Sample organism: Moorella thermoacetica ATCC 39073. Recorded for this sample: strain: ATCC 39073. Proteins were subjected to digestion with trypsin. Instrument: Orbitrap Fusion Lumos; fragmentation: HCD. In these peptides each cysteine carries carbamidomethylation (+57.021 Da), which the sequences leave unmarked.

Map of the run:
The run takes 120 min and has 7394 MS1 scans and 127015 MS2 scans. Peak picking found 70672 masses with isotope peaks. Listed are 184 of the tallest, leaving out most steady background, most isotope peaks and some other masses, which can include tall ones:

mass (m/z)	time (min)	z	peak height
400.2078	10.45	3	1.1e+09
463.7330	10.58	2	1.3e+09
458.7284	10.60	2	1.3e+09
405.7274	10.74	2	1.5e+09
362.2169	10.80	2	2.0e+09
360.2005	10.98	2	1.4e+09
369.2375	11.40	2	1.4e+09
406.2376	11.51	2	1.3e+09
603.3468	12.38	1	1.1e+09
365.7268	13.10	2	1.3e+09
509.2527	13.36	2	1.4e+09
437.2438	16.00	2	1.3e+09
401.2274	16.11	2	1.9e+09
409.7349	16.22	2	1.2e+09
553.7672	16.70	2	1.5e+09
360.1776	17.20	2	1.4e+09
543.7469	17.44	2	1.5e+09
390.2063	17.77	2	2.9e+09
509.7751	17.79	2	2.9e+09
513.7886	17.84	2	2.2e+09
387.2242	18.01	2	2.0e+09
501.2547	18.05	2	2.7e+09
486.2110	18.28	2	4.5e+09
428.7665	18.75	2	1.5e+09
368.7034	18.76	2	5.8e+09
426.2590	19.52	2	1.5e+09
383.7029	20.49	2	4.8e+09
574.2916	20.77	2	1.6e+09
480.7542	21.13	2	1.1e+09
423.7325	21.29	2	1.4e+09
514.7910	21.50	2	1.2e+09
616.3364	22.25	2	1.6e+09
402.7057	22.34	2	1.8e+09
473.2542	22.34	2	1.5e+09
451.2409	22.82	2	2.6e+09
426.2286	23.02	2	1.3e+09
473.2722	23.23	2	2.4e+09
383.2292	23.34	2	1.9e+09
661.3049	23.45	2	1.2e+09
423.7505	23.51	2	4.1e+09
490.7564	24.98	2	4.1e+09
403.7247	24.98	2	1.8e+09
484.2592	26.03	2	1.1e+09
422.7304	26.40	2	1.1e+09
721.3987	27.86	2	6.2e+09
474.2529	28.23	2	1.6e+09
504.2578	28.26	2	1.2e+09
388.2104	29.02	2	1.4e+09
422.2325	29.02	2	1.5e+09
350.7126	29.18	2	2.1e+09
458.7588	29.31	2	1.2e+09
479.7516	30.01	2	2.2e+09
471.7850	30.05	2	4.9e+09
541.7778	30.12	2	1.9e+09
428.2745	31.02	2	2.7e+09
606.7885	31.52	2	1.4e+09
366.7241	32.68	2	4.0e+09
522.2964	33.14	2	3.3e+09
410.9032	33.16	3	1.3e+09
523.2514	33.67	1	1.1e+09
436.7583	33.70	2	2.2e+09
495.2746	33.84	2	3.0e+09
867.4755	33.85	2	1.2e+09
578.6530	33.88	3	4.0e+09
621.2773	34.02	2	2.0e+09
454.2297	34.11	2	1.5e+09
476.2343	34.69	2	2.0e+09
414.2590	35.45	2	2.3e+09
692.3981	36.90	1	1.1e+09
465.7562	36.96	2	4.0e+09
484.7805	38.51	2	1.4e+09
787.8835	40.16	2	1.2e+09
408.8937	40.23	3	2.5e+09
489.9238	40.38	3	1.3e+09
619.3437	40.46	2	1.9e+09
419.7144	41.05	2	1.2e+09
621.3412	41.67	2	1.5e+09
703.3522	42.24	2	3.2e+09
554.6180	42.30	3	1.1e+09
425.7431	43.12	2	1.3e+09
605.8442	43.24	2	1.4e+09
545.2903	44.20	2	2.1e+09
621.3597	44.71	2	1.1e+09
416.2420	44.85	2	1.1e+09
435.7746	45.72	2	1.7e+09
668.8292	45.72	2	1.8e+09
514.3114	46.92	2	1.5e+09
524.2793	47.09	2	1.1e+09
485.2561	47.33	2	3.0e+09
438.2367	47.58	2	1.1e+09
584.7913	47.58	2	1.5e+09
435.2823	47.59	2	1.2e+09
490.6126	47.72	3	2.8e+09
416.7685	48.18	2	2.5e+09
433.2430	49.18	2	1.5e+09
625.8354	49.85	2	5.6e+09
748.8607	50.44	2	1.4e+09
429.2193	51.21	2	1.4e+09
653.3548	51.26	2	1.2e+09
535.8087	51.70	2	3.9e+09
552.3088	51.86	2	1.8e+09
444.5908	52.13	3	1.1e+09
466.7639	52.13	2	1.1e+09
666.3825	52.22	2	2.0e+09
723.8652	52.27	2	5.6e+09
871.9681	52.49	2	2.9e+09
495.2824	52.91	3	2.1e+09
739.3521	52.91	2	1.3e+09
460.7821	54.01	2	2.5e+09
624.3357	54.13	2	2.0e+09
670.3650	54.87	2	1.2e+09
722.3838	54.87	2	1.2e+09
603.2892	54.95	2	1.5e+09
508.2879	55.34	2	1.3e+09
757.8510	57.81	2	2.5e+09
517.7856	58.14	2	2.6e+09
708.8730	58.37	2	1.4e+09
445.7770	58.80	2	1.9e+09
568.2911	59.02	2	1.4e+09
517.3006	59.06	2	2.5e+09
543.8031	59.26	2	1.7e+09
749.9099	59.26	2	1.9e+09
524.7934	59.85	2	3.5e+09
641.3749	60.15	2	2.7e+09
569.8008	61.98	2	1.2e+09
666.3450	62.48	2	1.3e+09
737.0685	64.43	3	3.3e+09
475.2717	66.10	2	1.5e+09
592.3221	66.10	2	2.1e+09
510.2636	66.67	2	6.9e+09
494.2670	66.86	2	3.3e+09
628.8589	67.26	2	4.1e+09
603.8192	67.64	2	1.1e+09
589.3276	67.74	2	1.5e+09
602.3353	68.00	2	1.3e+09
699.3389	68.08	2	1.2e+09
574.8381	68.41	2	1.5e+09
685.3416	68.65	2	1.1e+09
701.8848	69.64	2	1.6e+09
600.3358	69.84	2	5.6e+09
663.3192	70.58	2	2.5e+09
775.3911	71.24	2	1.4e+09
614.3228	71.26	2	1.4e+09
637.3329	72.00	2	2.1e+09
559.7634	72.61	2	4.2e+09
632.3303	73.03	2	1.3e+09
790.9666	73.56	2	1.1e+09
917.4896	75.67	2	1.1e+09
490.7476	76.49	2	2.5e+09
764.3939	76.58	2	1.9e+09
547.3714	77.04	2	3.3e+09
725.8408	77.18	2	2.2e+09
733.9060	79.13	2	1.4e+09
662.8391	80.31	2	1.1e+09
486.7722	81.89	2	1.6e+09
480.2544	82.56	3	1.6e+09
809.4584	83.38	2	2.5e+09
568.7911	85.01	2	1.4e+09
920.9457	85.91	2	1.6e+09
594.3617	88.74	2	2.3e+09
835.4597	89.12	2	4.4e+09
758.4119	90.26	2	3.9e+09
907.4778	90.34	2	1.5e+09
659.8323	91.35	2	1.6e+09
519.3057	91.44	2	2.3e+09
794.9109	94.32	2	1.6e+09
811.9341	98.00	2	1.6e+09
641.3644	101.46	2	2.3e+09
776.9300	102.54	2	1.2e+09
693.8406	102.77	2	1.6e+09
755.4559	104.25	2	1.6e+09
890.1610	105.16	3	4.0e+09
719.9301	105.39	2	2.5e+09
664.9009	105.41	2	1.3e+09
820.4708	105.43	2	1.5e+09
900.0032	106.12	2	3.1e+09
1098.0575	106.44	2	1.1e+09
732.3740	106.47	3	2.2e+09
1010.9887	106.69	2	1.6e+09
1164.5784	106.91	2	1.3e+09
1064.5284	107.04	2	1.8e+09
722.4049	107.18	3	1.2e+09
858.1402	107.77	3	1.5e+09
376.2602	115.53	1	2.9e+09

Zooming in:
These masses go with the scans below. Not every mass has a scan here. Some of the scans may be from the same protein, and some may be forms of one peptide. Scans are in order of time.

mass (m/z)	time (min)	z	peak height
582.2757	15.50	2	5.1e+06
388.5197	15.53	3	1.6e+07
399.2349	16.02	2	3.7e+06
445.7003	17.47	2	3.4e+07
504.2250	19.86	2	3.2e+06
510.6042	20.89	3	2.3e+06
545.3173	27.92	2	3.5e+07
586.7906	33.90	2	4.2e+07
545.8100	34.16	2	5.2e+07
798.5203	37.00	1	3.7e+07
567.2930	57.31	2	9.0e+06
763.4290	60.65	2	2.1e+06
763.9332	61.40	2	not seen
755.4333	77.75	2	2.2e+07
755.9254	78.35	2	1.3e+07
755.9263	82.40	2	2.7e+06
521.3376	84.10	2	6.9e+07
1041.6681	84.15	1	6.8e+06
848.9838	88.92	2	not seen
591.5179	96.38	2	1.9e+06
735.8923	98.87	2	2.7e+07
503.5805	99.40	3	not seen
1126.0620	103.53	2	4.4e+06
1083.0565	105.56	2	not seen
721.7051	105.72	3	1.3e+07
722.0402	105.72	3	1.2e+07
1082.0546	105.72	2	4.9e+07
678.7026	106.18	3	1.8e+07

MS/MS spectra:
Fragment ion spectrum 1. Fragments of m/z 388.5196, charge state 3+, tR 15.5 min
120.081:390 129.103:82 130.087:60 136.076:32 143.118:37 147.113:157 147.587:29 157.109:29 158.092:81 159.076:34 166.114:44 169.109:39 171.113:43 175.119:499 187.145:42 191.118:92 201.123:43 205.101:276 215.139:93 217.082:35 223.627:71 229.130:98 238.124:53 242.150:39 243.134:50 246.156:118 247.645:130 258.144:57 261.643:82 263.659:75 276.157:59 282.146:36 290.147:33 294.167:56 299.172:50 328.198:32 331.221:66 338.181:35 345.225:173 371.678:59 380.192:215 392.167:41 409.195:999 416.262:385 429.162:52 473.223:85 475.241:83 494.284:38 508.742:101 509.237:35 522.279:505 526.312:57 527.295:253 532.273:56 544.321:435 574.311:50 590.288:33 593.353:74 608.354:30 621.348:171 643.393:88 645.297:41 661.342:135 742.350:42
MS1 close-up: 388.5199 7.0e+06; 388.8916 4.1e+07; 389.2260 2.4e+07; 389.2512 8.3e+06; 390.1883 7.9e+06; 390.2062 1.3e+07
Candidate peptides: {"FAGEPTDDRR": 0.99}
Ion assignments: [(120.081, "imm. F"), (157.109, "y1-H2O"), (158.092, "y1-NH3"), (166.114, "y2²⁺"), (175.119, "y1"), (191.118, "a2"), (223.627, "y3²⁺"), (331.221, "y2"), (371.678, "y6-NH3²⁺"), (380.192, "y6²⁺"), (429.162, "internal PTDD"), (473.223, "y8²⁺"), (508.742, "y9²⁺"), (645.297, "y5-NH3"), (742.350, "y6-NH3")]
Probable co-eluting peptide: RHDIVQAVAR (3+, m/z 388.89): y2 246.156, b2 294.167, y3 345.225, b3 409.195, y4 416.262, b4 522.279, y5 544.321, b5 621.348, y6 643.393

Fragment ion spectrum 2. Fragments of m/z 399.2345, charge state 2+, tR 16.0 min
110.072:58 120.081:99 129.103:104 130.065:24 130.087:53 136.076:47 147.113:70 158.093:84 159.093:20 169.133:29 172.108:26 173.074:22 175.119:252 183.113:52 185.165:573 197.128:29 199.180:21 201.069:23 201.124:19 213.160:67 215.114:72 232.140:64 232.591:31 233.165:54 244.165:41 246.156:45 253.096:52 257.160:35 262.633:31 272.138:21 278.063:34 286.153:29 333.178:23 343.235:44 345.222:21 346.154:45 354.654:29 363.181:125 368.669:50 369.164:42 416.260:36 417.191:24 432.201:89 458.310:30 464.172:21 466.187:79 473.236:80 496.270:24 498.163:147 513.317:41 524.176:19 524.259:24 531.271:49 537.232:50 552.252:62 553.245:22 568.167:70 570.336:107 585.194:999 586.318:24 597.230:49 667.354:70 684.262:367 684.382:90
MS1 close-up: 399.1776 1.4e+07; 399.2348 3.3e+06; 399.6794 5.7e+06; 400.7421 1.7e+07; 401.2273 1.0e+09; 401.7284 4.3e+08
Candidate peptides: {"INGPAVAR": 0.99}
Ion assignments: [(158.093, "y1-NH3"), (175.119, "y1"), (246.156, "y2"), (257.160, "y5²⁺"), (345.222, "y3"), (416.260, "y4"), (513.317, "y5"), (570.336, "y6"), (667.354, "y7-NH3"), (684.382, "y7")]

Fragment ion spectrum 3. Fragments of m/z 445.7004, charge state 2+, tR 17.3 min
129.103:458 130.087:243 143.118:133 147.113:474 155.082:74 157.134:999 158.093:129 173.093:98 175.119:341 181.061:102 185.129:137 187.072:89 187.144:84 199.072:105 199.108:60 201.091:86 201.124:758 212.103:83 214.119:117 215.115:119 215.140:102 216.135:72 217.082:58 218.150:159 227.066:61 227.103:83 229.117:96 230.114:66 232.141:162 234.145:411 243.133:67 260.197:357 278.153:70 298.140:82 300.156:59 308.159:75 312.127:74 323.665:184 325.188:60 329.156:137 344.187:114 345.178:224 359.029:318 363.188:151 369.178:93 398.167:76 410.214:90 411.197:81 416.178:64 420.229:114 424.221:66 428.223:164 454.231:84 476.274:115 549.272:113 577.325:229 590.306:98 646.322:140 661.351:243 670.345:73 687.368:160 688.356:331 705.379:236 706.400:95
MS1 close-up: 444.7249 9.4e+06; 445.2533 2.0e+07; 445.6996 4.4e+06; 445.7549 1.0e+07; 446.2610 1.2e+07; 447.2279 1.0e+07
Candidate peptides: {"EDPEAAMK": 0.90}
Ion assignments: [(129.103, "y1-H2O"), (130.087, "y1-NH3"), (147.113, "y1"), (217.082, "a2"), (227.066, "b2-H2O"), (278.153, "y2"), (323.665, "y6²⁺"), (420.229, "y4"), (549.272, "y5"), (646.322, "y6")]

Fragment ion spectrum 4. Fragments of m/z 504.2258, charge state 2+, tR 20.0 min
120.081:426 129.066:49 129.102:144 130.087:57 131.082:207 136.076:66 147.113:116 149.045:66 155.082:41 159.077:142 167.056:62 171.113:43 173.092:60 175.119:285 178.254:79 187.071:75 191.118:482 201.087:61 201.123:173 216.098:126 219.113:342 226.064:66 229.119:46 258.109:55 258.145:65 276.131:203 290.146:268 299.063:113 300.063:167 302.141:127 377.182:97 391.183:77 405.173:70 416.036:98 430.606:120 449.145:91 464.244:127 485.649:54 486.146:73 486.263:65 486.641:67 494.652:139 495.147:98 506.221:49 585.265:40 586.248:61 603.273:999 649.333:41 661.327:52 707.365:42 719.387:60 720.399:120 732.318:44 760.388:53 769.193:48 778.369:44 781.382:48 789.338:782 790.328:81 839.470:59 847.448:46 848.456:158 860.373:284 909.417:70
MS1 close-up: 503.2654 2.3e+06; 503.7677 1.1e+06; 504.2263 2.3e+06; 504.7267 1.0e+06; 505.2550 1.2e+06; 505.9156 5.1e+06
Candidate peptides: {"FAGEPTDDR": 0.99}
Ion assignments: [(120.081, "imm. F"), (129.066, "internal AG"), (159.077, "internal GE-CO"), (175.119, "y1"), (187.071, "internal GE"), (191.118, "a2"), (219.113, "b2"), (258.109, "internal AGE"), (276.131, "b3"), (290.146, "y2"), (302.141, "y5²⁺"), (377.182, "a4"), (405.173, "b4"), (506.221, "y4"), (585.265, "b6-H2O"), (586.248, "y5-NH3"), (603.273, "b6"), (732.318, "y6"), (789.338, "y7"), (860.373, "y8")]

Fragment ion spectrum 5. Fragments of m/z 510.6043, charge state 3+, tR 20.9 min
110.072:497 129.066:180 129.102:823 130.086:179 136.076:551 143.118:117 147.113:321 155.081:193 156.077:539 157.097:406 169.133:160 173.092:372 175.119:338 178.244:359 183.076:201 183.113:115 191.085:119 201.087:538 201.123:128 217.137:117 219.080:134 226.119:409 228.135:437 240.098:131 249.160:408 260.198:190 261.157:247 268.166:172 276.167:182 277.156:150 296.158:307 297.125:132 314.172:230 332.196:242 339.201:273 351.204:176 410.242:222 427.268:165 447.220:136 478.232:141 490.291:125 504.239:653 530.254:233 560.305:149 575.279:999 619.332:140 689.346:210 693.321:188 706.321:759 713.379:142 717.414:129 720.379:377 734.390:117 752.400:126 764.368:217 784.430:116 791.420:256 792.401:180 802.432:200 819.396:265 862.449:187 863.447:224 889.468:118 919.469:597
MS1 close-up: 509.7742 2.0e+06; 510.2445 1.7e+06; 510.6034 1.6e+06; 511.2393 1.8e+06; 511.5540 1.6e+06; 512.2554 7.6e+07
Candidate peptides: not identified
Several fragments fit a peptide of similar m/z: VGAATETELK (2+, m/z 509.77): y1 147.113, b2 157.097, b3 228.135, y2 260.198, y4 490.291, y5 619.332, y6 720.379, y8 862.449, y9 919.469

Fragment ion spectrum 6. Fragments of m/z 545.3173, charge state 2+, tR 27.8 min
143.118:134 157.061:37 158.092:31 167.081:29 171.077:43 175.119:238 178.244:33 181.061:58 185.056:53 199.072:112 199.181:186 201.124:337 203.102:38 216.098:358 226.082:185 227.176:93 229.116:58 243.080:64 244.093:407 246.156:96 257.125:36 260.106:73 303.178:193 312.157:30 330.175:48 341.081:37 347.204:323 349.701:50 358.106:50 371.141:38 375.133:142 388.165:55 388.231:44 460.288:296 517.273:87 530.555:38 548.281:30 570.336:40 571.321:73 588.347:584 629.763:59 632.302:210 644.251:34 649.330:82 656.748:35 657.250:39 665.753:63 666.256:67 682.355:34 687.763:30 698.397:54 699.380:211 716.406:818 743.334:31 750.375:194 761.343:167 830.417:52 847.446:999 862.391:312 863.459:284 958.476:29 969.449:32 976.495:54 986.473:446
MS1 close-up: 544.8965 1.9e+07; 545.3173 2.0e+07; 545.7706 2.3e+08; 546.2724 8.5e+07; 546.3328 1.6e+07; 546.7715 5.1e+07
Candidate peptides: {"LIITTTNGTR": 0.80}
Ion assignments: [(158.092, "y1-NH3"), (175.119, "y1"), (199.181, "a2"), (227.176, "b2"), (548.281, "y5"), (632.302, "y6-NH3"), (649.330, "y6"), (750.375, "y7"), (863.459, "y8")]
Probable co-eluting peptide: NEMQQITAR (2+, m/z 545.77): b2 244.093, y2 246.156, y3 347.204, b3 375.133, y4 460.288, y5 588.347, y6 716.406, y7 847.446, y8 976.495

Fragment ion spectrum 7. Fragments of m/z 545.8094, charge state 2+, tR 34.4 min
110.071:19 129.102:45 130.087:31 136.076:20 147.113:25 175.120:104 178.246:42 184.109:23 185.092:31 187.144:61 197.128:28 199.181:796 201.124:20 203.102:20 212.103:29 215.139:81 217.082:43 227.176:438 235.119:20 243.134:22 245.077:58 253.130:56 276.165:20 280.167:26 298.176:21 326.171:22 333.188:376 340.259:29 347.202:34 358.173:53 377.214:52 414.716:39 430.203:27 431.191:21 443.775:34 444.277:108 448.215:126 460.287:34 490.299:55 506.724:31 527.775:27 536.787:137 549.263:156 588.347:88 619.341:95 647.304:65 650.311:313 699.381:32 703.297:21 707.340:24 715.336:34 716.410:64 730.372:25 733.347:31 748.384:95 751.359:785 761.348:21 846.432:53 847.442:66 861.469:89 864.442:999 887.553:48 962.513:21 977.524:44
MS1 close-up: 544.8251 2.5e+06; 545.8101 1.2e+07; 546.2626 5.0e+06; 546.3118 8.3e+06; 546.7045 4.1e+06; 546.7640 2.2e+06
Candidate peptides: {"LIITTTN[Deamidated]GTR": 0.99}
Ion assignments: [(175.120, "y1"), (185.092, "internal TT-H2O"), (187.144, "internal IT-CO"), (197.128, "internal IT-H2O"), (199.181, "a2"), (203.102, "internal TT"), (215.139, "internal IT"), (217.082, "internal TN[Deamidated]"), (227.176, "b2"), (276.165, "y2"), (333.188, "y3"), (340.259, "b3"), (430.203, "y4-H2O"), (431.191, "y4-NH3"), (448.215, "y4"), (549.263, "y5"), (650.311, "y6"), (733.347, "y7-H2O"), (751.359, "y7"), (846.432, "y8-H2O"), (864.442, "y8"), (977.524, "y9")]

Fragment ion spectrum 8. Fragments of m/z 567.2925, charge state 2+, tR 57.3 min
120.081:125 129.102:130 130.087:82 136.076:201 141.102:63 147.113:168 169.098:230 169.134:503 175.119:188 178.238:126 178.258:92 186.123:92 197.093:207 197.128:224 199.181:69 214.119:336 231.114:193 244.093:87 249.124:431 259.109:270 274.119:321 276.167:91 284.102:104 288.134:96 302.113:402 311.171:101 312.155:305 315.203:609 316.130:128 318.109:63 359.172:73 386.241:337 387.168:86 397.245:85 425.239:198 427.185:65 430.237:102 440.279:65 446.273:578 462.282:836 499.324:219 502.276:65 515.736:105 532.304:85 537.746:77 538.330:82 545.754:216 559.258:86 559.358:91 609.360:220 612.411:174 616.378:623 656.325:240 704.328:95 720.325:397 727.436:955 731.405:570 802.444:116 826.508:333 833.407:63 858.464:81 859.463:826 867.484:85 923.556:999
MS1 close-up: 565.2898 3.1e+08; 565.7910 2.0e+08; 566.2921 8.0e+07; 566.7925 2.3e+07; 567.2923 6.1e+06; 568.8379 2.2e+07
Candidate peptides: no confident match
Several fragments fit a peptide of similar m/z: EFGADGIGLTR (2+, m/z 568.29): y1 175.119, y2 276.167, y4 446.273, y5 559.358, y6 616.378, y7 731.405, y8 802.444, y9 859.463

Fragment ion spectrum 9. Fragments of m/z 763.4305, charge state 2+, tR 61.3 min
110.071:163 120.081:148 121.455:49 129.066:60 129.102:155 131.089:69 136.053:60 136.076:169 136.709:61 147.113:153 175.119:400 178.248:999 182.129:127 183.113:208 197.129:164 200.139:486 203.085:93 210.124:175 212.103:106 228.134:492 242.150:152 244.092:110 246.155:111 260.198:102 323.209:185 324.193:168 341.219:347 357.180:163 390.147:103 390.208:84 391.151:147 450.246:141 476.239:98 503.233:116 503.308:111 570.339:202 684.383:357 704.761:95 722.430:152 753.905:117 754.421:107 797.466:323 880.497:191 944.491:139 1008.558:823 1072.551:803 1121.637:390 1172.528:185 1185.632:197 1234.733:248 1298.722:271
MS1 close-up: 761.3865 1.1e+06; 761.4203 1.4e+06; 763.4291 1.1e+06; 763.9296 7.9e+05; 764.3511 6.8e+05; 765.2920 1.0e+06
Relative to scan 2, this peptide measures about 728.39 Da heavier. The peaks in common include scan 2's y1, y2, y6 and y7.
Candidate peptides: {"QVLLGAM[Oxidation]INGPAVAR": 0.99}
Ion assignments: [(129.066, "internal GA"), (175.119, "y1"), (200.139, "a2"), (210.124, "b2-H2O"), (228.134, "b2"), (242.150, "internal LGA"), (246.155, "y2"), (323.209, "b3-H2O"), (324.193, "b3-NH3"), (341.219, "b3"), (570.339, "y6"), (684.383, "y7"), (754.421, "precursor-H2O²⁺"), (797.466, "y8"), (880.497, "y9-CH4SO"), (944.491, "y9"), (1008.558, "y11-CH4SO"), (1072.551, "y11"), (1121.637, "y12-CH4SO"), (1185.632, "y12"), (1298.722, "y13")]

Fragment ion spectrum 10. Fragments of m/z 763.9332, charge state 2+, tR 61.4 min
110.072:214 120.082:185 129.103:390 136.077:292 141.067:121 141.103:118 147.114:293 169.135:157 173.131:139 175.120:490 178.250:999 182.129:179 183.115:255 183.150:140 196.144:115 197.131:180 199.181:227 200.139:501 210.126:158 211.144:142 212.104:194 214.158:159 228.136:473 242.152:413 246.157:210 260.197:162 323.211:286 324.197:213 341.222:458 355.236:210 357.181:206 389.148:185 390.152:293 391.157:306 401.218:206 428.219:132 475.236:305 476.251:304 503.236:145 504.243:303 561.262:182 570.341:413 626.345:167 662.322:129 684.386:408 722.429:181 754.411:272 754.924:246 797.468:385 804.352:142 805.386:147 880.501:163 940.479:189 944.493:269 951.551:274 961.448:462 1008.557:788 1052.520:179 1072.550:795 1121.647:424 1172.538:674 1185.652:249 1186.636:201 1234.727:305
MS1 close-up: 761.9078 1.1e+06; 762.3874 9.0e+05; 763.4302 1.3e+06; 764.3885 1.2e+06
Candidate peptides: {"QVLLGAM[Oxidation]INGPAVAR selected as M+1": 0.99}
Ion assignments: [(175.120, "y1"), (200.139, "a2"), (210.126, "b2-H2O"), (228.136, "b2"), (242.152, "internal LGA"), (246.157, "y2"), (323.211, "b3-H2O"), (324.197, "b3-NH3"), (341.222, "b3"), (355.236, "internal LLGA"), (570.341, "y6"), (684.386, "y7"), (754.924, "precursor-NH3²⁺"), (797.468, "y8"), (880.501, "y9-CH4SO"), (951.551, "y10-CH4SO"), (1121.647, "y12-CH4SO"), (1185.652, "y12")]

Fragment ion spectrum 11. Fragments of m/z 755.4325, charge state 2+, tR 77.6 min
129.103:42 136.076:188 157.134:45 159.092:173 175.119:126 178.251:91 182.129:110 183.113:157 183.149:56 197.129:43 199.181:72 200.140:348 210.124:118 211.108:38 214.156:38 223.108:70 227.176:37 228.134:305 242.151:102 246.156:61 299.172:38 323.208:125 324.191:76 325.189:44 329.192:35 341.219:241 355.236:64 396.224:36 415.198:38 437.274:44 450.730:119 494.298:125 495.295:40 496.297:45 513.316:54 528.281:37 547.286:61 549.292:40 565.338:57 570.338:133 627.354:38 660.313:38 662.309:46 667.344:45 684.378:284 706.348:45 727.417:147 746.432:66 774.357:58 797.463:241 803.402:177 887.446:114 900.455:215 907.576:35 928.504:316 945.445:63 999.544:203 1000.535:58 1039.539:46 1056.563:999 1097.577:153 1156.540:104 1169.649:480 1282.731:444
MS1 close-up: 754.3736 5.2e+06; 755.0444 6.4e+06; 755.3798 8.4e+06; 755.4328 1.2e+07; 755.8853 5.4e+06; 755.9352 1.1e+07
Against scan 9, this peptide measures about 16.00 Da lighter. The peaks in common include scan 9's b2, b3, y1, y2, y6, y7 and y8. Moved by the same mass: that scan's y9 to 928.504, y11 to 1056.563, y12 to 1169.649, y13 to 1282.731.
Candidate peptides: {"QVLLGAMINGPAVAR": 0.99}
Ion assignments: [(175.119, "y1"), (199.181, "internal LL-CO"), (200.140, "a2"), (210.124, "b2-H2O"), (211.108, "b2-NH3"), (227.176, "internal LL"), (228.134, "b2"), (242.151, "internal LGA"), (246.156, "y2"), (323.208, "b3-H2O"), (324.191, "b3-NH3"), (325.189, "internal GPAV"), (341.219, "b3"), (355.236, "internal LLGA"), (437.274, "b4-NH3"), (494.298, "b5-NH3"), (513.316, "y5"), (565.338, "b6-NH3"), (570.338, "y6"), (684.378, "y7"), (746.432, "precursor-H2O²⁺"), (797.463, "y8"), (928.504, "y9"), (999.544, "y10"), (1039.539, "y11-NH3"), (1056.563, "y11"), (1169.649, "y12"), (1282.731, "y13")]
Probable co-eluting peptide: YSYPILNAEMPGR (2+, m/z 755.87): y3 329.192, y6 660.313, y7 774.357, y8 887.446, y10 1097.577

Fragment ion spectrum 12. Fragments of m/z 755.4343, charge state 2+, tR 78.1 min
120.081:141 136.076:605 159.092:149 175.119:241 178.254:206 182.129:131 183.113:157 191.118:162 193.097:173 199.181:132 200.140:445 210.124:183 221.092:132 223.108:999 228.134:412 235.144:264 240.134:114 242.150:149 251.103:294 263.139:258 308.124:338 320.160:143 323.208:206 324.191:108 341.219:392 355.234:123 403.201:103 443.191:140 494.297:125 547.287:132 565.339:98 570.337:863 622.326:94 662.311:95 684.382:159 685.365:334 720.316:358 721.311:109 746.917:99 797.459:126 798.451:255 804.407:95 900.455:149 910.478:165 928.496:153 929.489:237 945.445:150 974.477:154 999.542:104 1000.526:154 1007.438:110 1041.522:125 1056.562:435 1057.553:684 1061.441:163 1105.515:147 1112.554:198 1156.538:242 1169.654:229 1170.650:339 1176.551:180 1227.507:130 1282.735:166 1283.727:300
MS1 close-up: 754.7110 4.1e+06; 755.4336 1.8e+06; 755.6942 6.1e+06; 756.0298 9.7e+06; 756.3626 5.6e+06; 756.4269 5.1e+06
The same precursor as scan 11. The peaks in common include scan 11's y6, y7, y8, y9, y10, y11, y12 and y13.
Candidate peptides: {"QVLLGAMINGPAVAR": 0.99}
Ion assignments: [(175.119, "y1"), (200.140, "a2"), (210.124, "b2-H2O"), (228.134, "b2"), (242.150, "internal LGA"), (323.208, "b3-H2O"), (324.191, "b3-NH3"), (341.219, "b3"), (355.234, "internal LLGA"), (494.297, "b5-NH3"), (565.339, "b6-NH3"), (570.337, "y6"), (684.382, "y7"), (746.917, "precursor-NH3²⁺"), (797.459, "y8"), (928.496, "y9"), (999.542, "y10"), (1056.562, "y11"), (1169.654, "y12"), (1282.735, "y13")]

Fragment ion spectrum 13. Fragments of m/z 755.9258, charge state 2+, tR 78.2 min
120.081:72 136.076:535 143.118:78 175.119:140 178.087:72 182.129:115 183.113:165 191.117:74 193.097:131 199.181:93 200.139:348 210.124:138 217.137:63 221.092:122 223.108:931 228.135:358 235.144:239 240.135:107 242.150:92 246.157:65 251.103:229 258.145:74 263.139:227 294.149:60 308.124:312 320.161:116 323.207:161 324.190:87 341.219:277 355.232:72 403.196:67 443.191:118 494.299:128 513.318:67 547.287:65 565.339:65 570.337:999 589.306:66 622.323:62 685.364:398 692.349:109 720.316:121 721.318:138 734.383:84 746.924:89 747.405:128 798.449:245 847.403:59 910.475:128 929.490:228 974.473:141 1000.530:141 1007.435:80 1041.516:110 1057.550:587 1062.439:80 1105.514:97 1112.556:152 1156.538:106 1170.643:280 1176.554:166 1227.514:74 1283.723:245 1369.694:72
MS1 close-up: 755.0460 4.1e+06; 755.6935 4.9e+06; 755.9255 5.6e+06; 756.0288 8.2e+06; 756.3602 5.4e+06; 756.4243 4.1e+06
Relative to scan 12, this peptide measures about 0.98 Da heavier. The peaks in common include scan 12's b2, b3, y1 and y6. Moved by the same mass: scan 12's y7 to 685.364, y8 to 798.449, y9 to 929.490, y10 to 1000.530, y11 to 1057.550.
Candidate peptides: {"QVLLGAMIN[Deamidated]GPAVAR": 0.99}
Ion assignments: [(175.119, "y1"), (200.139, "a2"), (210.124, "b2-H2O"), (228.135, "b2"), (242.150, "internal LGA"), (246.157, "y2"), (323.207, "b3-H2O"), (324.190, "b3-NH3"), (341.219, "b3"), (355.232, "internal LLGA"), (494.299, "b5-NH3"), (513.318, "y5"), (565.339, "b6-NH3"), (570.337, "y6"), (685.364, "y7"), (746.924, "precursor-H2O²⁺"), (747.405, "precursor-NH3²⁺"), (798.449, "y8"), (929.490, "y9"), (1000.530, "y10"), (1057.550, "y11"), (1170.643, "y12"), (1283.723, "y13")]

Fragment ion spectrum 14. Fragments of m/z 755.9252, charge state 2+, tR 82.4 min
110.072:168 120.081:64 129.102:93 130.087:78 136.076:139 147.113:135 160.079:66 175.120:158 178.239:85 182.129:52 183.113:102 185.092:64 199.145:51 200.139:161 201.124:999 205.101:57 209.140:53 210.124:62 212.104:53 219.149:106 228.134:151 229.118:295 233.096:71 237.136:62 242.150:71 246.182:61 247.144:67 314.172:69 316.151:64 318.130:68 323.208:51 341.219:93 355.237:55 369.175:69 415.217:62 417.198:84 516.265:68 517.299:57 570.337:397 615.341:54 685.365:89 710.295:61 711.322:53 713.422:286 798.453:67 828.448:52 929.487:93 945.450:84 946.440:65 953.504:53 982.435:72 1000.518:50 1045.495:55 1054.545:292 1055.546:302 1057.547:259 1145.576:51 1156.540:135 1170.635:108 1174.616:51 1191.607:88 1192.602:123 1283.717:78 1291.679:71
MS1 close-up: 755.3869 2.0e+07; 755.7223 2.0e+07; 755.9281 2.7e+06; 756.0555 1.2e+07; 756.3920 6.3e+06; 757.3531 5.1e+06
Same precursor as scan 13, but 4 min later. The peaks in common include that scan's y6, y7, y8, y9, y10, y11, y12 and y13.
Candidate peptides: {"QVLLGAMIN[Deamidated]GPAVAR": 0.98}
Ion assignments: [(175.120, "y1"), (200.139, "a2"), (210.124, "b2-H2O"), (228.134, "b2"), (242.150, "internal LGA"), (323.208, "b3-H2O"), (341.219, "b3"), (355.237, "internal LLGA"), (570.337, "y6"), (685.365, "y7"), (798.453, "y8"), (929.487, "y9"), (1000.518, "y10"), (1057.547, "y11"), (1170.635, "y12"), (1283.717, "y13")]

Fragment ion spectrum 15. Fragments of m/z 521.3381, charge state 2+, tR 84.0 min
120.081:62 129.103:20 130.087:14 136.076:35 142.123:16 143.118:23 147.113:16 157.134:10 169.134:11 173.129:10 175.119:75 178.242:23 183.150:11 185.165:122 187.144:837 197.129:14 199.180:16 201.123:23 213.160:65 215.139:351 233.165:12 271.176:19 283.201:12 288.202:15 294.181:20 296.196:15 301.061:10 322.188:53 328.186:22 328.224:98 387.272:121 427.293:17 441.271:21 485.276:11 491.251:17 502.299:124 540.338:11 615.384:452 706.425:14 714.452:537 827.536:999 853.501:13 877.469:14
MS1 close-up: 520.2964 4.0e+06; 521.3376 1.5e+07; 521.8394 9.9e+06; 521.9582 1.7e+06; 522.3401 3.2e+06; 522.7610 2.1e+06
Candidate peptides: {"TIIVIDVLR": 0.99}
Ion assignments: [(175.119, "y1"), (185.165, "internal IV-CO"), (187.144, "a2"), (197.129, "b2-H2O"), (213.160, "internal IV"), (215.139, "b2"), (271.176, "y2-NH3"), (288.202, "y2"), (328.186, "internal VID"), (328.224, "b3"), (387.272, "y3"), (427.293, "b4"), (441.271, "internal IVID"), (485.276, "y4-NH3"), (502.299, "y4"), (615.384, "y5"), (714.452, "y6"), (827.536, "y7")]

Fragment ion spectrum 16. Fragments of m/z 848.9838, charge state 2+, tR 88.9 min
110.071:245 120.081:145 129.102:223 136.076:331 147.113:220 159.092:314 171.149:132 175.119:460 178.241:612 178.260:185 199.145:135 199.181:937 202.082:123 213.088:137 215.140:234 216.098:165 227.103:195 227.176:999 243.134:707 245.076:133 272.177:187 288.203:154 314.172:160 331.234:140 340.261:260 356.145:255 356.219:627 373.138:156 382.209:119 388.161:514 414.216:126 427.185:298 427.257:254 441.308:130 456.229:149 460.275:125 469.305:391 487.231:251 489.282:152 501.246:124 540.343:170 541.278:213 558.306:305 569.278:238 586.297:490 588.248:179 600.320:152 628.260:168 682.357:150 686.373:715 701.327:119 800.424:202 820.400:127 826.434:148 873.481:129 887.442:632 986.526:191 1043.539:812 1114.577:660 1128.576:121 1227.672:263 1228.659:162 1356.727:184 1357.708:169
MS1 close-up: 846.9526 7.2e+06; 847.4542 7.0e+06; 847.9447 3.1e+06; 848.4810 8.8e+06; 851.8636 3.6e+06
Candidate peptides: not identified
Several fragments fit a peptide of similar m/z: LIIELAGVSNPEEAIK (2+, m/z 848.48): y1 147.113, b2 227.176, y3 331.234, b3 340.261, y4 460.275, b4 469.305, y6 686.373, y8 887.442, y10 1043.539, y11 1114.577

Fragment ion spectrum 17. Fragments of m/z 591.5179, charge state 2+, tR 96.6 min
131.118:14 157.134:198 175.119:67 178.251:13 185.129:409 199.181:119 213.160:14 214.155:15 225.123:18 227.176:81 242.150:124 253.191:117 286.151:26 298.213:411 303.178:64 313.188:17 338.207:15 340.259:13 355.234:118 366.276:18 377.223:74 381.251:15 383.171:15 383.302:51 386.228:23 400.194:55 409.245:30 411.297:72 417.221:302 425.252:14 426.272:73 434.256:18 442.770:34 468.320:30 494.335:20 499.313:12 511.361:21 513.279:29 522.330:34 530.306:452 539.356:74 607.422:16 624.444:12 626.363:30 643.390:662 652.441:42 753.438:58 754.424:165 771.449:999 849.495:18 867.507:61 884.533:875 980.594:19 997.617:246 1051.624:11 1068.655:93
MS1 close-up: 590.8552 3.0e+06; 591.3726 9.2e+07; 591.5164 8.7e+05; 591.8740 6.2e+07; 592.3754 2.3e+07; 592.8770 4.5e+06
Candidate peptides: no peptide assigned
Several fragments fit a peptide of similar m/z: LAILQLLNQR (2+, m/z 591.37): y1 175.119, b2 185.129, b3 298.213, y2 303.178, b4 411.297, y3 417.221, y4 530.306, b5 539.356, y5 643.390, b6 652.441, y6 771.449, y7 884.533, y8 997.617, y9 1068.655

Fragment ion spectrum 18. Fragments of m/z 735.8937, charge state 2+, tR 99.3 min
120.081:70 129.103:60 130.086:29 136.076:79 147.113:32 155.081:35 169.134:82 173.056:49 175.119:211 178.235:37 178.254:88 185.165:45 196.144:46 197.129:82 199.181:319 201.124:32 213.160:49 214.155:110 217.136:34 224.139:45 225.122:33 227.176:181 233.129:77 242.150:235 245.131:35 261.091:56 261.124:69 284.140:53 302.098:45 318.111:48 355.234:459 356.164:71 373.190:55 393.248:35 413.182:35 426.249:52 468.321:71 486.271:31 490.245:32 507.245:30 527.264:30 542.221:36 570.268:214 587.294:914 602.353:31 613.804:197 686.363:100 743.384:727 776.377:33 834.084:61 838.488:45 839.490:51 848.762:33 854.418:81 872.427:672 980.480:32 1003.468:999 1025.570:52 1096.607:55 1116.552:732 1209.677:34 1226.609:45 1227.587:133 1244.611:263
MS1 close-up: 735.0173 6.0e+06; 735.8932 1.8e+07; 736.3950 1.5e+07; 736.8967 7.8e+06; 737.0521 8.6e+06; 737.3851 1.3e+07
Candidate peptides: {"LLQLMEGVPWER": 0.99}
Ion assignments: [(169.134, "internal VP-CO"), (175.119, "y1"), (197.129, "internal VP"), (199.181, "a2"), (214.155, "internal LQ-CO"), (217.136, "internal LM-CO"), (227.176, "b2"), (242.150, "internal LQ"), (245.131, "internal LM"), (261.091, "internal ME"), (284.140, "internal PW"), (318.111, "internal MEG"), (355.234, "b3"), (373.190, "internal QLM"), (413.182, "internal PWE"), (468.321, "b4"), (486.271, "internal LQLM"), (490.245, "y3"), (570.268, "y4-NH3"), (587.294, "y4"), (613.804, "y10-H2O²⁺"), (686.363, "y5"), (743.384, "y6"), (854.418, "y7-H2O"), (872.427, "y7"), (1003.468, "y8"), (1116.552, "y9"), (1226.609, "y10-H2O"), (1227.587, "y10-NH3"), (1244.611, "y10")]

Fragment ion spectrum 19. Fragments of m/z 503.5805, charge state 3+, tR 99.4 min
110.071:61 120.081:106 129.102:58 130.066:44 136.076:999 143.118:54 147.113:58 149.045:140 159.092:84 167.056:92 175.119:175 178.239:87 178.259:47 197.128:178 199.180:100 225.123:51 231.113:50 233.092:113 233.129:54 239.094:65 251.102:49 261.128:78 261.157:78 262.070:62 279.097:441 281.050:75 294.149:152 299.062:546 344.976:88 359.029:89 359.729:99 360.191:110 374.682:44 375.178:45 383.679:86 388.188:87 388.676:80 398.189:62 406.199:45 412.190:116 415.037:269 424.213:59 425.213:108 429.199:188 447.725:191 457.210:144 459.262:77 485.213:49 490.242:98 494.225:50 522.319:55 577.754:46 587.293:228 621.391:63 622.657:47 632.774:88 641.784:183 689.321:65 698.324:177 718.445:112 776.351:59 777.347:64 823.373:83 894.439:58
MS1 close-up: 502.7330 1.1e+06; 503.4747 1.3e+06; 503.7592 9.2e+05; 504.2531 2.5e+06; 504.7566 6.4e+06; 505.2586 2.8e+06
Relative to scan 18, this peptide measures about 37.95 Da heavier. The peaks in common include that scan's y1, y3 and y4.
Candidate peptides: {"LLQLMEGVPWER plus a calcium ion in place of two protons (+37.947 Da), site not determined": 0.90}
Ion assignments: [(159.092, "imm. W"), (175.119, "y1"), (199.180, "a2"), (294.149, "y4²⁺"), (490.242, "y3"), (577.754, "y9²⁺"), (587.293, "y4"), (632.774, "y10-H2O²⁺"), (641.784, "y10²⁺"), (689.321, "y11-H2O²⁺"), (698.324, "y11²⁺"), (823.373, "b7")]

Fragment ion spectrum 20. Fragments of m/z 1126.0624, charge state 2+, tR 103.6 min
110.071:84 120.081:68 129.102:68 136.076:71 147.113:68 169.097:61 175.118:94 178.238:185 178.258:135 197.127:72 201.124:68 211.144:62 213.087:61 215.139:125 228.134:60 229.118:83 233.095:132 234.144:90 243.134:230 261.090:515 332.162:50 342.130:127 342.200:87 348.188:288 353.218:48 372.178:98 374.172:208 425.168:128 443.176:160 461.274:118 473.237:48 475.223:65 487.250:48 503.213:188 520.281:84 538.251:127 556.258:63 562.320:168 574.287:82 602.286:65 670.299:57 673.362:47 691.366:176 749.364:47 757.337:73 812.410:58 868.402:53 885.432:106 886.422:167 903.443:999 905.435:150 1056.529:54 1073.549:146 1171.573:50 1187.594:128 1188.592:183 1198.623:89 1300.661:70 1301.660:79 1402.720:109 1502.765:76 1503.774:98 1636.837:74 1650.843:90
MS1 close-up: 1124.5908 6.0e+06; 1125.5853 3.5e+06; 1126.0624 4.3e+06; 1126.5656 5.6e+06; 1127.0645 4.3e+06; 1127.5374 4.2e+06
Candidate peptides: {"MEIEVFTTLNGIPDETINSK": 0.99}
Ion assignments: [(120.081, "imm. F"), (129.102, "y1-H2O"), (147.113, "y1"), (197.127, "internal TL-H2O"), (201.124, "internal EV-CO"), (211.144, "internal IP"), (213.087, "internal PD"), (215.139, "internal TL"), (228.134, "internal LN"), (229.118, "internal EV"), (233.095, "a2"), (234.144, "y2"), (243.134, "internal EI"), (261.090, "b2"), (342.130, "internal PDE"), (342.200, "internal IEV"), (348.188, "y3"), (372.178, "internal EIE"), (374.172, "b3"), (443.176, "internal PDET"), (461.274, "y4"), (475.223, "a4"), (503.213, "b4"), (562.320, "y5"), (574.287, "a5"), (602.286, "b5"), (673.362, "y6-H2O"), (691.366, "y6"), (749.364, "b6"), (885.432, "y8-H2O"), (886.422, "y8-NH3"), (903.443, "y8"), (1056.529, "y10-NH3"), (1073.549, "y10"), (1187.594, "y11"), (1188.592, "y11 M+1"), (1300.661, "y12"), (1301.660, "y12 M+1"), (1502.765, "y14"), (1503.774, "y14 M+1")]

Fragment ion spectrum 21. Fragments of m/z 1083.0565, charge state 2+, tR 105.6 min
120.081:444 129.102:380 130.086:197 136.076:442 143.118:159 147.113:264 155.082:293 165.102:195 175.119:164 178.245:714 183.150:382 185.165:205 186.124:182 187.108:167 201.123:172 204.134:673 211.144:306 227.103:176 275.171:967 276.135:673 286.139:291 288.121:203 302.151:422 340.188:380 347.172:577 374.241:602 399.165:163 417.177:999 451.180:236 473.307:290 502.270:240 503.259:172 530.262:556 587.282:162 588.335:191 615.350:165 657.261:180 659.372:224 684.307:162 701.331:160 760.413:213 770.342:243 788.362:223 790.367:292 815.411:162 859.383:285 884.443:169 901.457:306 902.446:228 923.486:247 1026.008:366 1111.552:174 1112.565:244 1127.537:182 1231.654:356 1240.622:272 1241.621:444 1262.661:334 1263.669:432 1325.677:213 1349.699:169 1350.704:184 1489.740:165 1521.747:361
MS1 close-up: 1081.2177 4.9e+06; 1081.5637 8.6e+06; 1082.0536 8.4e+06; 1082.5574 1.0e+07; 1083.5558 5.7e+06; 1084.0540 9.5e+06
Candidate peptides: {"IPGFDLGNSPLEYTADVVAGK selected as M+2": 0.60, "IPGFDLGN[Deamidated]SPLEYTADVVAGK selected as M+1": 0.40}
Ion assignments for the leading candidate: [(120.081, "imm. F"), (129.102, "y1-H2O"), (130.086, "y1-NH3"), (136.076, "imm. Y"), (147.113, "y1"), (183.150, "a2"), (186.124, "y2-H2O"), (187.108, "y2-NH3"), (204.134, "y2"), (211.144, "b2"), (275.171, "y3"), (286.139, "internal DLG"), (288.121, "internal TAD"), (302.151, "internal PGF"), (340.188, "internal PLE"), (374.241, "y4"), (417.177, "internal PGFD"), (451.180, "internal YTAD"), (473.307, "y5"), (502.270, "a5"), (530.262, "b5"), (587.282, "internal PGFDLG"), (588.335, "y6"), (659.372, "y7"), (760.413, "y8"), (923.486, "y9"), (1240.622, "b12"), (1241.621, "b12 M+1"), (1262.661, "y12"), (1263.669, "y12 M+1"), (1349.699, "y13"), (1350.704, "y13 M+1")]

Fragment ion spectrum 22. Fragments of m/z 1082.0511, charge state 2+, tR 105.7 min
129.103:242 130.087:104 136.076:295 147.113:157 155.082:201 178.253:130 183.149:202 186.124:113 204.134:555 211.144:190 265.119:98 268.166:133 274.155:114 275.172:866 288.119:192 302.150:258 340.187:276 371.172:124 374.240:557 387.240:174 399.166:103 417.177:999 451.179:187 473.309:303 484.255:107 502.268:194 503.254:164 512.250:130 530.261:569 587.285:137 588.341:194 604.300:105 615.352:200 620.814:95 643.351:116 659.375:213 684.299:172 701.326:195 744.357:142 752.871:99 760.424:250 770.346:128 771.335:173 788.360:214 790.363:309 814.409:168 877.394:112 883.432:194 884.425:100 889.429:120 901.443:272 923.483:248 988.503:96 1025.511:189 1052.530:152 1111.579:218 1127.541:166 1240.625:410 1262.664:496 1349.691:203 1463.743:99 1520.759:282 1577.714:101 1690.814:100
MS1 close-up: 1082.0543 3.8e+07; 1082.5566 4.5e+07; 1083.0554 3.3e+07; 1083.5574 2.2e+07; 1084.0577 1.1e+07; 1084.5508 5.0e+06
Candidate peptides: {"IPGFDLGNSPLEYTADVVAGK": 0.99}
Ion assignments: [(129.103, "y1-H2O"), (130.087, "y1-NH3"), (136.076, "imm. Y"), (147.113, "y1"), (155.082, "internal PG"), (183.149, "a2"), (186.124, "y2-H2O"), (204.134, "y2"), (211.144, "b2"), (265.119, "internal YT"), (268.166, "b3"), (275.172, "y3"), (288.119, "internal TAD"), (302.150, "internal PGF"), (340.187, "internal PLE"), (374.240, "y4"), (417.177, "internal PGFD"), (473.309, "y5"), (502.268, "a5"), (503.254, "internal PLEY"), (512.250, "b5-H2O"), (530.261, "b5"), (587.285, "internal PGFDLG"), (588.341, "y6"), (604.300, "internal PLEYT"), (615.352, "a6"), (643.351, "b6"), (659.375, "y7"), (760.424, "y8"), (814.409, "b8"), (883.432, "b9-H2O"), (901.443, "b9"), (923.483, "y9"), (1025.511, "y20²⁺"), (1052.530, "y10"), (1111.579, "b11"), (1240.625, "b12"), (1262.664, "y12"), (1349.691, "y13"), (1463.743, "y14"), (1520.759, "y15")]

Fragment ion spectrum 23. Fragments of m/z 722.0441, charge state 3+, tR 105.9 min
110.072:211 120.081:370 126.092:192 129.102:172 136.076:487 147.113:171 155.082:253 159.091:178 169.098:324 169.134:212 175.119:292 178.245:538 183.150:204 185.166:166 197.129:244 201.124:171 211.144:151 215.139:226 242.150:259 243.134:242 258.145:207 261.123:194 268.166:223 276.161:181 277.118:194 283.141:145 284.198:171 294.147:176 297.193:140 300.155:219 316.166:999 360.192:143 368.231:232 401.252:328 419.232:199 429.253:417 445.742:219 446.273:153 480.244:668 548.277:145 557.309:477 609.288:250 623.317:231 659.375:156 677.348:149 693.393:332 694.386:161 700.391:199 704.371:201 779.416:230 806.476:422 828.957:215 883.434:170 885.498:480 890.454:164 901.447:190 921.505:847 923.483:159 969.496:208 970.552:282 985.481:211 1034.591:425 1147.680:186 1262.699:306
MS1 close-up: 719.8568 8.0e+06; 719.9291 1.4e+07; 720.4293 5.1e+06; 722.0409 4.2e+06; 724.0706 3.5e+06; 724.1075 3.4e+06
Candidate peptides: {"IPGFDLGNSPLEYTADVVAGK selected as M+1": 0.70}
Ion assignments: [(120.081, "imm. F"), (129.102, "y1-H2O"), (136.076, "imm. Y"), (147.113, "y1"), (183.150, "a2"), (211.144, "b2"), (258.145, "y3-NH3"), (268.166, "b3"), (623.317, "y12-NH3²⁺"), (659.375, "y7"), (883.434, "b9-H2O"), (901.447, "b9"), (923.483, "y9")]

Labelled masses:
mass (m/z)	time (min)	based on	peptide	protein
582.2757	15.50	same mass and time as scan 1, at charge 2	FAGEPTDDRR	dITP/XTP pyrophosphatase (Q2RL39)
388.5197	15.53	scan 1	FAGEPTDDRR	dITP/XTP pyrophosphatase (Q2RL39)
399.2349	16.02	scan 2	INGPAVAR	comB
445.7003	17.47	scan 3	EDPEAAMK	comB
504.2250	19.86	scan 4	FAGEPTDDR	dITP/XTP pyrophosphatase (Q2RL39)
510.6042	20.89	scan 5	unknown	-
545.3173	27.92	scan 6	LIITTTNGTR (uncertain)	comB, if the peptide is right
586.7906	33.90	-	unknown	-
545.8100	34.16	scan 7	LIITTTN[Deamidated]GTR	comB
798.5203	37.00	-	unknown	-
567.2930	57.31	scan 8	unknown	-
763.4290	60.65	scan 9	QVLLGAM[Oxidation]INGPAVAR	comB
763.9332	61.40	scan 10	QVLLGAM[Oxidation]INGPAVAR selected as M+1	comB
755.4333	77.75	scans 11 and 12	QVLLGAMINGPAVAR	comB
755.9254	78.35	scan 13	QVLLGAMIN[Deamidated]GPAVAR	comB
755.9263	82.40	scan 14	QVLLGAMIN[Deamidated]GPAVAR	comB
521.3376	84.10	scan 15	TIIVIDVLR	comB
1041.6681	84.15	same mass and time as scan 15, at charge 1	TIIVIDVLR	comB
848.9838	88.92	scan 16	unknown	-
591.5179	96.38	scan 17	unknown	-
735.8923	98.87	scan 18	LLQLMEGVPWER	dITP/XTP pyrophosphatase (Q2RL39)
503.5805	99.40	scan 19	LLQLMEGVPWER and a calcium ion in place of two protons (+37.947 Da), position not fixed by the fragments	dITP/XTP pyrophosphatase (Q2RL39)
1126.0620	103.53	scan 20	MEIEVFTTLNGIPDETINSK	comB
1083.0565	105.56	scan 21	IPGFDLGNSPLEYTADVVAGK selected as M+2 (uncertain)	comB
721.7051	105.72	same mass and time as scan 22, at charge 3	IPGFDLGNSPLEYTADVVAGK	comB
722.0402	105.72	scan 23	IPGFDLGNSPLEYTADVVAGK selected as M+1 (uncertain)	comB, if the peptide is right
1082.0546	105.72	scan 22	IPGFDLGNSPLEYTADVVAGK	comB
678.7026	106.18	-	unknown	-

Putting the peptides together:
- Scans 1, 4, 18 and 19: 3 peptides of dITP/XTP pyrophosphatase (Moth_0520, Q2RL39). These scans cover residues 90-99 and 104-115 of its 201 residues.
- Scans 2, 3, 7, 9, 10, 11, 12, 13, 14, 15, 20, 21 and 22: 7 peptides of Probable 2-phosphosulfolactate phosphatase (comB, Q2RM81). These scans cover residues 7-35, 83-103, 105-114, 124-138 and 197-204 of its 249 residues. Scans 6 and 23 may belong here too.